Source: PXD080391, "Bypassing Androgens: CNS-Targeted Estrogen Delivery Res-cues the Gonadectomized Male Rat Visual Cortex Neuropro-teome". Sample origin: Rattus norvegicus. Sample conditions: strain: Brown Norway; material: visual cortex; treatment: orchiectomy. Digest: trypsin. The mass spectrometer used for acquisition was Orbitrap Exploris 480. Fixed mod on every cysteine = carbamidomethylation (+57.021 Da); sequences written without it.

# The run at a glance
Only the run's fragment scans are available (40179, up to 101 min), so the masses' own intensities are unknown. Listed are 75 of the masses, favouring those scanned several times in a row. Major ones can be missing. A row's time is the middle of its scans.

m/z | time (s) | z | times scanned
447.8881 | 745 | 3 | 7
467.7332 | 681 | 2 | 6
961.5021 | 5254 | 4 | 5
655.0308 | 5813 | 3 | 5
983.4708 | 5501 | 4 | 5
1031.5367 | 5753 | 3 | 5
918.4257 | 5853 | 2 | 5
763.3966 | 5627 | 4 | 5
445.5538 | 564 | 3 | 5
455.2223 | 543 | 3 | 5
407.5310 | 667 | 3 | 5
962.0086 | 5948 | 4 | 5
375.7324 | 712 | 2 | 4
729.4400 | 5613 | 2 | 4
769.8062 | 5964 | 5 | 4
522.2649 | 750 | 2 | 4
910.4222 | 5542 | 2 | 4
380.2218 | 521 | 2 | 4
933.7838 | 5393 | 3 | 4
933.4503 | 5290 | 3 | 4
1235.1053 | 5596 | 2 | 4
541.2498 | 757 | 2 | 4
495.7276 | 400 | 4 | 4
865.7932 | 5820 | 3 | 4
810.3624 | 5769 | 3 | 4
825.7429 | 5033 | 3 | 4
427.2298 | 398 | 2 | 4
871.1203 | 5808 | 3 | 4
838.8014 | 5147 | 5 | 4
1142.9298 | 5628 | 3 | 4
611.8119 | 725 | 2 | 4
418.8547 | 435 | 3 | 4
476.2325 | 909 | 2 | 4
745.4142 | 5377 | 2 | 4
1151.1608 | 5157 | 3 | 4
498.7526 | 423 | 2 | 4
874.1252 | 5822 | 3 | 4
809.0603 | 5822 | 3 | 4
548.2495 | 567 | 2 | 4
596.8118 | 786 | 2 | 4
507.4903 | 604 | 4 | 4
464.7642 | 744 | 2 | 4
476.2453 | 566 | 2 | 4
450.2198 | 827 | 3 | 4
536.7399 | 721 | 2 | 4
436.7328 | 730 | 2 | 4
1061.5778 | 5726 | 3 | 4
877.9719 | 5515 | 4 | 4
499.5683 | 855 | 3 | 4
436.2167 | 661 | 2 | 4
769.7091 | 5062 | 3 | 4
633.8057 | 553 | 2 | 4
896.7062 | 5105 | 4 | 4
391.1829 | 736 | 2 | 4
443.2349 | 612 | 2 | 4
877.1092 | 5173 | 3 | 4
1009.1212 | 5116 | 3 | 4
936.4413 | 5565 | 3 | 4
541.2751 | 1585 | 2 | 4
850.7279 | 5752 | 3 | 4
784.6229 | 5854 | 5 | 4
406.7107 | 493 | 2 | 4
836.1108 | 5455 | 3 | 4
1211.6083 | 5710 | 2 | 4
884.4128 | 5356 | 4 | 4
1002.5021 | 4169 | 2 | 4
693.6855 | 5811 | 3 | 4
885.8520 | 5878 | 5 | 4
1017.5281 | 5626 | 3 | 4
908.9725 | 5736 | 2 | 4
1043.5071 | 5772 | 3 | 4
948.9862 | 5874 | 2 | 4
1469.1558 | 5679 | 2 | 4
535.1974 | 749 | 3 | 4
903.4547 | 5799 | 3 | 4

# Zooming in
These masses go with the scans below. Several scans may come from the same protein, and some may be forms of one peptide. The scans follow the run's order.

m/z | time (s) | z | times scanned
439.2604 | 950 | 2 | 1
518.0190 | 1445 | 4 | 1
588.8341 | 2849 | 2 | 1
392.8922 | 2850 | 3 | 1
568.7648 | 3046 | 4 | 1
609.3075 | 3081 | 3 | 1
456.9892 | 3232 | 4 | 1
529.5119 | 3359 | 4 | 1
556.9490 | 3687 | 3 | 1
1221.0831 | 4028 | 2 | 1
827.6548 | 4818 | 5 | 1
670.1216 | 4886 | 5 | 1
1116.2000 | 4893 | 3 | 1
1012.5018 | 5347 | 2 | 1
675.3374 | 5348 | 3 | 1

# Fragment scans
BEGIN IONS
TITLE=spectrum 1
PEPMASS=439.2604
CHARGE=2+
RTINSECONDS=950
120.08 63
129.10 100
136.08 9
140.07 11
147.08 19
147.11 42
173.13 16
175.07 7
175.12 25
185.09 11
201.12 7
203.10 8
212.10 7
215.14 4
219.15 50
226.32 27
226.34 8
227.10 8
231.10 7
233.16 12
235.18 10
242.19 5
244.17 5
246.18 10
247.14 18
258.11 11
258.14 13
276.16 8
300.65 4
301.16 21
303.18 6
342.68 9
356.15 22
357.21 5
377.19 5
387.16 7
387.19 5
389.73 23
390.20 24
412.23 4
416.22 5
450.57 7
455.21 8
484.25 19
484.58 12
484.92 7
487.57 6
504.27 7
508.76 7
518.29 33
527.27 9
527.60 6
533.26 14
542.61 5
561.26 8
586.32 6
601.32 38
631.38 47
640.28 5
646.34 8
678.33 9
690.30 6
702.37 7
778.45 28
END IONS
Peptide candidates:
#1 VFIKNEK, 99%
Protein: inorganic diphosphatase (Ppa1, Q499R7)
What each peak is: 120.08 is imm. F, 129.10 is y1-H2O, 147.11 is y1, 219.15 is a2, 247.14 is b2, 258.14 is y2-H2O, 276.16 is y2, 389.73 is y6++, 390.20 is y3, 518.29 is y4, 631.38 is y5, 778.45 is y6

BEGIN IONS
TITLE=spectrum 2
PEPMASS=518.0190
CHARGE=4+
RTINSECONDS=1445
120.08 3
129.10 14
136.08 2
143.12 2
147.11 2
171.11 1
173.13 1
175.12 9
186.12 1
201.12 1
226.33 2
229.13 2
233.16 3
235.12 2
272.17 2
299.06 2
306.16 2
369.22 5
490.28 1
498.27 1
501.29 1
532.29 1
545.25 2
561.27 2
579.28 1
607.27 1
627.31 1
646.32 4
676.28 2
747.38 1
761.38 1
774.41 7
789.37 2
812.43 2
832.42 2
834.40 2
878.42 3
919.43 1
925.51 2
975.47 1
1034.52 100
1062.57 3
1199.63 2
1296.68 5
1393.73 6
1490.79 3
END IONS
Peptide candidates:
#1 EGKYTPPPHHLGKEEPRP, 99%
Protein: NADH dehydrogenase [ubiquinone] iron-sulfur protein 5 (rCG_31129, A6IS32)
What each peak is: 136.08 is imm. Y, 272.17 is y2, 369.22 is y3, 498.27 is y4, 561.27 is b5-H2O, 579.28 is b5, 627.31 is y5, 812.43 is y7, 925.51 is y8, 1062.57 is y9, 1199.63 is y10, 1296.68 is y11, 1393.73 is y12, 1490.79 is y13

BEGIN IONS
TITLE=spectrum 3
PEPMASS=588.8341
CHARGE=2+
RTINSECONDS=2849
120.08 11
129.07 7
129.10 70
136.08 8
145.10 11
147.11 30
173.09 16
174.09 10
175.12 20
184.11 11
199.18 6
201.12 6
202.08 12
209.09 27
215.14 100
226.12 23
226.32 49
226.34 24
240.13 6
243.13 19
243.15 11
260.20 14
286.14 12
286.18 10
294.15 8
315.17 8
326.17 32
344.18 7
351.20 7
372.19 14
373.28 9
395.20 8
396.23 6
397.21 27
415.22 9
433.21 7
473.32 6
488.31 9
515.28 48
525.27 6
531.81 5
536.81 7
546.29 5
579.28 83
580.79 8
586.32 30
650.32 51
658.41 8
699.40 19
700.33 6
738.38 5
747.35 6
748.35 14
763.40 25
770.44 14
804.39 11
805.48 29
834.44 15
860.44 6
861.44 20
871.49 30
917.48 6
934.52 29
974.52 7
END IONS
Peptide candidates:
#1 NKEFAVDIIK, 99%
Protein: inorganic diphosphatase (Ppa1, Q499R7)
What each peak is: 120.08 is imm. F, 129.10 is y1-H2O, 147.11 is y1, 226.12 is b2-NH3, 243.15 is b2, 260.20 is y2, 372.19 is b3, 373.28 is y3, 488.31 is y4, 531.81 is y9++, 658.41 is y6, 804.39 is b7, 805.48 is y7, 917.48 is b8, 934.52 is y8
Probable second peptide in the scan: EITALAPSTM(ox)K/2 at m/z 589.31, with 243.13 is b2, 294.15 is y2, 344.18 is b3, 395.20 is y3, 415.22 is b4, 579.28 is y5, 650.32 is y6, 763.40 is y7, 834.44 is y8

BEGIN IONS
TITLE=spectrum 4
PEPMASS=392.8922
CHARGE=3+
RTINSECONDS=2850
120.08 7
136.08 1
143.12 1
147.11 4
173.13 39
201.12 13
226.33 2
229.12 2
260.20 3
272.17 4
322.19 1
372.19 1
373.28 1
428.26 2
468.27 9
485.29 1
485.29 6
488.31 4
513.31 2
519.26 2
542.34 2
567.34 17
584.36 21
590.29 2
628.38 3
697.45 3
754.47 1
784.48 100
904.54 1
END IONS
The same neutral mass as scan 3, in a different charge state and at about the same time. The peaks in common include scan 3's b3, y1, y2, y3 and y4.
Peptide candidates:
#1 NKEFAVDIIK, 90%
Protein: inorganic diphosphatase (Ppa1, Q499R7)
What each peak is: 120.08 is imm. F, 147.11 is y1, 260.20 is y2, 372.19 is b3, 373.28 is y3, 488.31 is y4, 519.26 is b4, 590.29 is b5

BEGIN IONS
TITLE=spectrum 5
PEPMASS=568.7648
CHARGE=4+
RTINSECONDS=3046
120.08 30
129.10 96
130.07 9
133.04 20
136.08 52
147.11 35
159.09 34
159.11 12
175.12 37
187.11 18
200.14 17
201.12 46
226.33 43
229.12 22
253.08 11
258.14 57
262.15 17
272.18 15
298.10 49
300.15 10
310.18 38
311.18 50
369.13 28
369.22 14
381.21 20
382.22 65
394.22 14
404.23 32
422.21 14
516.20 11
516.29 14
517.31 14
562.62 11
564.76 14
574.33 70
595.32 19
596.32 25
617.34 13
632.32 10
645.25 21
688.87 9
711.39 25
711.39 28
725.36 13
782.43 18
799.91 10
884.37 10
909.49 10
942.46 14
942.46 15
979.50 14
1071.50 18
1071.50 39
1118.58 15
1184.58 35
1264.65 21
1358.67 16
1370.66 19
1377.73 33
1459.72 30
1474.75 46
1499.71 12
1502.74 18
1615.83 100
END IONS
Peptide candidates:
#1 CHAFEKEWIECAHGIGATR, 99%
Protein: NADH dehydrogenase [ubiquinone] iron-sulfur protein 5 (rCG_31129, A6IS32)
What each peak is: 120.08 is imm. F, 133.04 is a1, 159.09 is imm. W, 175.12 is y1, 298.10 is b2, 369.13 is b3, 404.23 is y4, 516.20 is b4, 517.31 is y5, 574.33 is y6, 645.25 is b5, 711.39 is y7, 782.43 is y8, 884.37 is b7-H2O, 942.46 is y9, 1071.50 is y10, 1184.58 is y11, 1370.66 is y12, 1499.71 is y13

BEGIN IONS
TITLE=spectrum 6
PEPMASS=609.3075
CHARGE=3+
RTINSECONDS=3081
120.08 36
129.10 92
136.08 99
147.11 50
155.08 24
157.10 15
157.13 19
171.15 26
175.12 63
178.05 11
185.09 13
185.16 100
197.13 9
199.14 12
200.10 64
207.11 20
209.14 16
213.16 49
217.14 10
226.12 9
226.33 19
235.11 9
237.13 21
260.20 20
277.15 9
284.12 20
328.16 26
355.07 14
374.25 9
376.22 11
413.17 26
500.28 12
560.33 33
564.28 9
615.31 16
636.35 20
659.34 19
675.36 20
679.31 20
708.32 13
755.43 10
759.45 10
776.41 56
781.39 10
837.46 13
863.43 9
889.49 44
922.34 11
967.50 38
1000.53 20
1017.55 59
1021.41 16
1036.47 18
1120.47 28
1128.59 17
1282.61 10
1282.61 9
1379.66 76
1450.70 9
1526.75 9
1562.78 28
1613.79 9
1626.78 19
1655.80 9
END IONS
Peptide candidates:
#1 VLYAPGEEPDHCVVIK, 99%
Protein: Inositol-3-phosphate synthase 1 (Isyna1, Q6AYK3)
What each peak is: 129.10 is y1-H2O, 136.08 is imm. Y, 147.11 is y1, 185.16 is a2, 213.16 is b2, 226.12 is int(APG), 260.20 is y2, 284.12 is int(PGE), 376.22 is b3, 413.17 is int(PGEE), 755.43 is y6, 967.50 is y8, 1282.61 is y11, 1379.66 is y12, 1450.70 is y13

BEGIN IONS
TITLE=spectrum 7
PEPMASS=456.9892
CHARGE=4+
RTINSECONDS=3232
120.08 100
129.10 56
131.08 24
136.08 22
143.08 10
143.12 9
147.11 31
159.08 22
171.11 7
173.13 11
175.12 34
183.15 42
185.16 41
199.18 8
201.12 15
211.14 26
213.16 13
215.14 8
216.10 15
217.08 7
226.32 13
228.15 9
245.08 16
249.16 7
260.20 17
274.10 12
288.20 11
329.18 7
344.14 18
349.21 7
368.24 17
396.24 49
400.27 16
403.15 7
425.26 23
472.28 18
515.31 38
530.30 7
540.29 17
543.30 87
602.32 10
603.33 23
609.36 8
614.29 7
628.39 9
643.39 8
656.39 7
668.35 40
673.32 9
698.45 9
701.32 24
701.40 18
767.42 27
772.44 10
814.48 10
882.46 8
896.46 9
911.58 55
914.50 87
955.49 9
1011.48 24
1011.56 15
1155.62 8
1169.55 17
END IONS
Peptide candidates:
#1 RAPAFLSADEVQDHLR, 99%
Protein: Ketimine reductase mu-crystallin (Crym, Q9QYU4)
What each peak is: 120.08 is imm. F, 175.12 is y1, 228.15 is b2, 274.10 is int(SAD), 288.20 is y2, 344.14 is int(DEV), 368.24 is a4, 396.24 is b4, 403.15 is int(SADE), 425.26 is y3, 515.31 is a5, 540.29 is y4, 543.30 is b5, 628.39 is a6, 656.39 is b6, 668.35 is y5, 767.42 is y6, 896.46 is y7, 1011.48 is y8, 1169.55 is y10

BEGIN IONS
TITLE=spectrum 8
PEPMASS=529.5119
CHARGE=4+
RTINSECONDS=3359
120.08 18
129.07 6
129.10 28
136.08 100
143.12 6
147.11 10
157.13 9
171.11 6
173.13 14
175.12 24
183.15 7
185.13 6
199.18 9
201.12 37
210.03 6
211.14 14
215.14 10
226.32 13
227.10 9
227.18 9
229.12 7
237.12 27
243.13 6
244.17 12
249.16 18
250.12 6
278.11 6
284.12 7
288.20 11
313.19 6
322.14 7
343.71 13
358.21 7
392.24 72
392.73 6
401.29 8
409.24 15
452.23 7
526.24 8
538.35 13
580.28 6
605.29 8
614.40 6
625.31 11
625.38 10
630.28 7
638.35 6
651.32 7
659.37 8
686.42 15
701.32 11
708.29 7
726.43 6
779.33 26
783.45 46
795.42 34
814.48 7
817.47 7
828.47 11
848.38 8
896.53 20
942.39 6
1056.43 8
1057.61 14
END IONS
Peptide candidates:
#1 AGSRYENYNYLGTSHLLR with an M+1 precursor, 90%
Protein: Cytochrome b-c1 complex subunit 2, mitochondrial (Uqcrc2, P32551)
What each peak is: 129.07 is b2, 136.08 is imm. Y, 175.12 is y1, 288.20 is y2, 313.19 is y5++, 401.29 is y3, 538.35 is y4, 625.38 is y5, 726.43 is y6, 783.45 is y7, 848.38 is b15-H2O++, 896.53 is y8

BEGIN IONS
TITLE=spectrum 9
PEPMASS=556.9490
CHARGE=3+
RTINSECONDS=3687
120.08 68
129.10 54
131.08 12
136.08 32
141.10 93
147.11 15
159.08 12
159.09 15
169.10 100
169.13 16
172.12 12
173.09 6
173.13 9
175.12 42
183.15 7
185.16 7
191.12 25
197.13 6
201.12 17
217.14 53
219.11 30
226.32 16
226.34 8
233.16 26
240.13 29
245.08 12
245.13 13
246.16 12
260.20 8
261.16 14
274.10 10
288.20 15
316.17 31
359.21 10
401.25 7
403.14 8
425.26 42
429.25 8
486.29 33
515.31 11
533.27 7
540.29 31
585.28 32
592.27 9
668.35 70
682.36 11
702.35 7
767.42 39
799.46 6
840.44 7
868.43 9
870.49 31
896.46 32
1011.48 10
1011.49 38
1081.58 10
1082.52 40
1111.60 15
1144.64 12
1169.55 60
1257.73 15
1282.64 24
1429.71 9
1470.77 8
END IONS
Relative to scan 7, the neutral mass is about 156.10 Da lighter. The peaks in common include that scan's y2, y3, y4, y5, y6, y7, y8 and y10. Shifted by that mass: that scan's b4 to 240.13 (b3 here).
Peptide candidates:
#1 APAFLSADEVQDHLR, 99%
Protein: Ketimine reductase mu-crystallin (Crym, Q9QYU4)
What each peak is: 120.08 is imm. F, 131.08 is int(SA-CO), 141.10 is a2, 159.08 is int(SA), 169.10 is b2, 173.13 is int(LS-CO), 175.12 is y1, 191.12 is int(AF-CO), 201.12 is int(LS), 219.11 is int(AF), 233.16 is int(FL-CO), 240.13 is b3, 245.08 is int(DE), 261.16 is int(FL), 274.10 is int(SAD), 288.20 is y2, 316.17 is int(PAF), 403.14 is int(SADE), 425.26 is y3, 429.25 is int(PAFL), 533.27 is y14+++, 540.29 is y4, 585.28 is y10++, 668.35 is y5, 767.42 is y6, 896.46 is y7, 1011.49 is y8, 1082.52 is y9, 1169.55 is y10, 1282.64 is y11, 1429.71 is y12

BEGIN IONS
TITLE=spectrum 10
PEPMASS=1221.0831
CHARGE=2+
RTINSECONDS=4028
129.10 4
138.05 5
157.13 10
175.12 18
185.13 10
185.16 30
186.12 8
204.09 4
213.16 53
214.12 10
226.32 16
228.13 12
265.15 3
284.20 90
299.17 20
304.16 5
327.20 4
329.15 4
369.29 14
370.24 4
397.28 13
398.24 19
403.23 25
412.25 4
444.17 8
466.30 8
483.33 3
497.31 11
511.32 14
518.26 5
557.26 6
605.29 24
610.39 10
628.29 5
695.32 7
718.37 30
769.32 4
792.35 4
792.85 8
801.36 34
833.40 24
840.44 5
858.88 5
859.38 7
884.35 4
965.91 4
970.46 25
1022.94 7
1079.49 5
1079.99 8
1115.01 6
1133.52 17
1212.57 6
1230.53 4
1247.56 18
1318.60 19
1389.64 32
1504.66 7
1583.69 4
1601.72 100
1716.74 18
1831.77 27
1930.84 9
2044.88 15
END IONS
Peptide candidates:
#1 VIAINVDDPDAANYHDISDVER, 99%
Protein: inorganic diphosphatase (Ppa1, Q499R7)
What each peak is: 157.13 is int(IA-CO), 175.12 is y1, 185.13 is int(IA), 185.16 is a2, 186.12 is int(NV-CO), 213.16 is b2, 214.12 is int(NV), 228.13 is int(IN), 284.20 is b3, 299.17 is int(AIN), 304.16 is y2, 327.20 is int(INV), 329.15 is int(NVD), 369.29 is a4, 397.28 is b4, 398.24 is int(AINV), 403.23 is y3, 412.25 is int(IAIN), 444.17 is int(NVDD), 483.33 is a5, 511.32 is b5, 518.26 is y4, 605.29 is y5, 610.39 is b6, 695.32 is y12++, 718.37 is y6, 792.35 is y14-H2O++, 792.85 is y14-NH3++, 801.36 is y14++, 833.40 is y7, 840.44 is b8, 858.88 is y15++, 859.38 is y15++ M+1, 965.91 is y17++, 970.46 is y8, 1022.94 is y18++, 1079.49 is y19++, 1079.99 is y19++ M+1, 1115.01 is y20++, 1133.52 is y9, 1212.57 is p-NH3++, 1230.53 is y10-NH3, 1247.56 is y10, 1318.60 is y11, 1389.64 is y12, 1504.66 is y13, 1601.72 is y14, 1716.74 is y15, 1831.77 is y16, 1930.84 is y17, 2044.88 is y18

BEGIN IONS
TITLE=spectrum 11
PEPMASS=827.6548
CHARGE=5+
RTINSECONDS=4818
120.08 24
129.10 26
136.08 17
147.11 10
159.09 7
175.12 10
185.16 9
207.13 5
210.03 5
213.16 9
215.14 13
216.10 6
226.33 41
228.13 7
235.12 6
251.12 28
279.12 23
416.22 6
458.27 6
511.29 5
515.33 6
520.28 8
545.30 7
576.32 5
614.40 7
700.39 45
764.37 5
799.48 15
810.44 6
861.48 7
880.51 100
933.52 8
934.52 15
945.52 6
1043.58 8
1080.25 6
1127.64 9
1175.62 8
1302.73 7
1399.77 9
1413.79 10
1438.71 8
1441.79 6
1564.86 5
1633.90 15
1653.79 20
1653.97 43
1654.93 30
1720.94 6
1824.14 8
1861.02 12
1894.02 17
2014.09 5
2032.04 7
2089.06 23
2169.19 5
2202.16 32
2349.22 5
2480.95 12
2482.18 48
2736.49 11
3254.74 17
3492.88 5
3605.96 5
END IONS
Peptide candidates:
#1 GSGTLLLDHISQTRPGFLPPLNVSPHPPIPDIRPQPGGR, 90%
Protein: Ankyrin repeat domain-containing protein 34A (Ankrd34a, Q5BJT1)
What each peak is: 120.08 is imm. F, 175.12 is y1, 416.22 is b5, 511.29 is b6-H2O, 520.28 is int(PPIPD), 545.30 is b16+++, 700.39 is y13++, 880.51 is y8, 1302.73 is y12, 1399.77 is y13, 1633.90 is b16, 1720.94 is y16, 1894.02 is b18, 3254.74 is b31, 3492.88 is y32, 3605.96 is y33

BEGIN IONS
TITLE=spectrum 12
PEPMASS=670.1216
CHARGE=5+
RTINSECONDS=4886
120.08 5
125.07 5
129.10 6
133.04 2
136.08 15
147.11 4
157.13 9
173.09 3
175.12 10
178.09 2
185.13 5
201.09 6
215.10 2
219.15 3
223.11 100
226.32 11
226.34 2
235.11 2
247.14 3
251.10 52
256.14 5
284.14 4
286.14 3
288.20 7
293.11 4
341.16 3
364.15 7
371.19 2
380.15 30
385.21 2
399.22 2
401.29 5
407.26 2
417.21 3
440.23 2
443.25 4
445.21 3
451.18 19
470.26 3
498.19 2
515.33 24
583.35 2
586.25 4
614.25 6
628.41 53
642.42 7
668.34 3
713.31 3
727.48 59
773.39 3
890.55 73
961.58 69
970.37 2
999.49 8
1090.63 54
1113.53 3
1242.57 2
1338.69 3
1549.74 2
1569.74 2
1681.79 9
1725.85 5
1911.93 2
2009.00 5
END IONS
Peptide candidates:
#1 AIVDALPPPCESACALPMDVDKWFHHQKN, 60%
Protein: inorganic diphosphatase (Ppa1, Q499R7), if the peptide is right
What each peak is: 120.08 is imm. F, 133.04 is imm. C(cam), 157.13 is a2, 185.13 is b2, 399.22 is b4, 470.26 is b5, 583.35 is b6, 1681.79 is y13
Probable second peptide in the scan: SYEAYVLNIIR/2 at m/z 670.86, with 175.12 is y1, 251.10 is b2, 288.20 is y2, 380.15 is b3, 401.29 is y3, 451.18 is b4, 515.33 is y4, 614.25 is b5, 628.41 is y5, 713.31 is b6, 727.48 is y6, 890.55 is y7, 961.58 is y8, 1090.63 is y9

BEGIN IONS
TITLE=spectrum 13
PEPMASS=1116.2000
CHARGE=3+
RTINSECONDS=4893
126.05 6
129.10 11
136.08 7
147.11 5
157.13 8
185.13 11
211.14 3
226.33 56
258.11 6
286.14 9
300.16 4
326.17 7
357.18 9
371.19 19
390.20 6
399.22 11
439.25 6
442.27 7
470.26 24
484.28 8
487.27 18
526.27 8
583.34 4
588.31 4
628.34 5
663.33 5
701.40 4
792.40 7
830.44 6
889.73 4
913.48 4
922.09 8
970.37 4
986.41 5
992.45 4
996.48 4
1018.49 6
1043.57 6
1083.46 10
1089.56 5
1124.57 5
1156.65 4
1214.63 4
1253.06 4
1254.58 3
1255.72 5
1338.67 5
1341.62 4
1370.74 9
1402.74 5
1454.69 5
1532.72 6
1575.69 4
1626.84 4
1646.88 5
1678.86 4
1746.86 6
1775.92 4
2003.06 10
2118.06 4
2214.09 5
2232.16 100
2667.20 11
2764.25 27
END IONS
Peptide candidates:
#1 AIVDALPPPCESACALPMDVDKWFHHQKN, 90%
Protein: inorganic diphosphatase (Ppa1, Q499R7)
What each peak is: 157.13 is a2, 185.13 is b2, 286.14 is int(VDA), 300.16 is int(DAL), 399.22 is b4, 442.27 is a5, 470.26 is b5, 526.27 is y4, 583.34 is b6, 663.33 is y5, 996.48 is y7, 1124.57 is y8, 1338.67 is y10, 2667.20 is y22, 2764.25 is y23

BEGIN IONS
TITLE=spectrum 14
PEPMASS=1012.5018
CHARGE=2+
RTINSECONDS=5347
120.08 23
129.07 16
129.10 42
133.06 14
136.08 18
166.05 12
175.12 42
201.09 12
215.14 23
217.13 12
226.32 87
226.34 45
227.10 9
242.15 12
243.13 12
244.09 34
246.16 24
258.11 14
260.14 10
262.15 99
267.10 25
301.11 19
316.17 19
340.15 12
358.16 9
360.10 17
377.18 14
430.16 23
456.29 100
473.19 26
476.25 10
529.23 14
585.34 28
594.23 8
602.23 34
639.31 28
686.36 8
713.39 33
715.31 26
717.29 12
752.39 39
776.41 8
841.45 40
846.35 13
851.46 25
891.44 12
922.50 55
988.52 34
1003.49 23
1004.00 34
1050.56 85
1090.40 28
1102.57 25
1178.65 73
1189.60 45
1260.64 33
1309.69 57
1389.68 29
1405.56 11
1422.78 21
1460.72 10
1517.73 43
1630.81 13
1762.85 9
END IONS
Peptide candidates:
#1 ELDDELMKQAVLYVDSR, 99%
Protein: Ketimine reductase mu-crystallin (Crym, Q9QYU4)
What each peak is: 136.08 is imm. Y, 175.12 is y1, 215.14 is a2, 243.13 is b2, 260.14 is int(MK), 262.15 is y2, 340.15 is b3-H2O, 358.16 is b3, 360.10 is int(DDE), 377.18 is y3, 473.19 is b4, 476.25 is y4, 602.23 is b5, 639.31 is y5, 715.31 is b6, 752.39 is y6, 776.41 is y13++, 846.35 is b7, 851.46 is y7, 891.44 is y15++, 922.50 is y8, 1003.49 is p-H2O++, 1004.00 is p-H2O++ M+1, 1050.56 is y9, 1178.65 is y10, 1309.69 is y11, 1422.78 is y12, 1630.81 is b14-NH3, 1762.85 is b15
Probable second peptide in the scan: DQGEVGMEDEPFALGAEASNFQQEPIAR/3 at m/z 1012.46, with 244.09 is b2, 246.16 is y2, 301.11 is b3, 430.16 is b4, 456.29 is y4, 529.23 is b5, 585.34 is y5, 713.39 is y6, 717.29 is b7, 841.45 is y7, 988.52 is y8, 1090.40 is b10, 1102.57 is y9, 1189.60 is y10, 1260.64 is y11, 1389.68 is y12, 1405.56 is b13, 1460.72 is y13, 1517.73 is y14

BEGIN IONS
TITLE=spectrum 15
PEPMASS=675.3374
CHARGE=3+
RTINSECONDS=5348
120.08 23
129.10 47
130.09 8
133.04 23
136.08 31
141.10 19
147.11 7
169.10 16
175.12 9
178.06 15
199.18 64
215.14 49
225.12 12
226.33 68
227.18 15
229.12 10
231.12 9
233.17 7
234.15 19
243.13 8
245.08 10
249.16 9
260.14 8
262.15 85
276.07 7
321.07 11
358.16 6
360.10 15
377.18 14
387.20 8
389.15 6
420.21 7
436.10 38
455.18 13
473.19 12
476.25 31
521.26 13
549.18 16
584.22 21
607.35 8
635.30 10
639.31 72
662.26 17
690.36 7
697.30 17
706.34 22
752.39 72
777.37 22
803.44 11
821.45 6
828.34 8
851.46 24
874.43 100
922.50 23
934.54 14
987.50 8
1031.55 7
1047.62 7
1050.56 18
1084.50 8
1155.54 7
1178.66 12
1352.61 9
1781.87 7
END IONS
Same neutral mass as scan 14, in a different charge state and at about the same time. Recurring here: that scan's y3, y4, y5, y6, y7, y8, y9 and y10.
Peptide candidates:
#1 ELDDELMKQAVLYVDSR, 99%
Protein: Ketimine reductase mu-crystallin (Crym, Q9QYU4)
What each peak is: 136.08 is imm. Y, 175.12 is y1, 215.14 is a2, 225.12 is b2-H2O, 229.12 is int(LD), 243.13 is b2, 245.08 is int(DE), 260.14 is int(MK), 262.15 is y2, 358.16 is b3, 360.10 is int(DDE), 377.18 is y3, 455.18 is b4-H2O, 473.19 is b4, 476.25 is y4, 584.22 is b5-H2O, 639.31 is y5, 697.30 is b6-H2O, 752.39 is y6, 828.34 is b7-H2O, 851.46 is y7, 922.50 is y8, 1050.56 is y9, 1084.50 is b9-H2O, 1155.54 is b10-H2O, 1178.66 is y10, 1781.87 is y15
Probable second peptide in the scan: LICCDILDVLDKHLIPAANTGESK/4 at m/z 674.60, with 147.11 is y1, 227.18 is b2, 234.15 is y2, 387.20 is b3, 420.21 is y4, 521.26 is y5, 635.30 is y6, 662.26 is b5, 706.34 is y7, 777.37 is y8, 874.43 is y9

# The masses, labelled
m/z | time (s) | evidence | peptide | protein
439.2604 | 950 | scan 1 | VFIKNEK | Ppa1
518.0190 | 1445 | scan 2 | EGKYTPPPHHLGKEEPRP | NADH dehydrogenase [ubiquinone] iron-sulfur protein 5 (A6IS32)
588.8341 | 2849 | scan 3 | NKEFAVDIIK | Ppa1
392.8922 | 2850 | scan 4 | NKEFAVDIIK | Ppa1
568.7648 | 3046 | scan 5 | CHAFEKEWIECAHGIGATR | NADH dehydrogenase [ubiquinone] iron-sulfur protein 5 (A6IS32)
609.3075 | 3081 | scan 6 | VLYAPGEEPDHCVVIK | Isyna1
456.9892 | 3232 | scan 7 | RAPAFLSADEVQDHLR | Crym
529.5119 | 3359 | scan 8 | AGSRYENYNYLGTSHLLR with an M+1 precursor | Uqcrc2
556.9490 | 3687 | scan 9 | APAFLSADEVQDHLR | Crym
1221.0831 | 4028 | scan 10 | VIAINVDDPDAANYHDISDVER | Ppa1
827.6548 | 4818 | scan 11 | GSGTLLLDHISQTRPGFLPPLNVSPHPPIPDIRPQPGGR | Ankrd34a
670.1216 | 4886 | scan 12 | AIVDALPPPCESACALPMDVDKWFHHQKN (uncertain) | Ppa1, if the peptide is right
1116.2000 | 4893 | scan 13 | AIVDALPPPCESACALPMDVDKWFHHQKN | Ppa1
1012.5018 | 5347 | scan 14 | ELDDELMKQAVLYVDSR | Crym
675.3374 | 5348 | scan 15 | ELDDELMKQAVLYVDSR | Crym

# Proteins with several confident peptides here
- Scans 1, 3, 4, 10 and 13: 4 peptides of inorganic diphosphatase (Ppa1, Q499R7). These scans cover residues 61-67, 198-219, 254-263 and 303-331 of its 331 residues. Scan 12 may belong here too.
- Scans 2 and 5: 2 peptides of NADH dehydrogenase [ubiquinone] iron-sulfur protein 5 (rCG_31129, A6IS32). These scans cover residues 73-91 and 129-146 of its 146 residues.
- Scans 7, 9, 14 and 15: 3 peptides of Ketimine reductase mu-crystallin (Crym, Q9QYU4). These scans cover residues 3-18 and 234-250 of its 313 residues.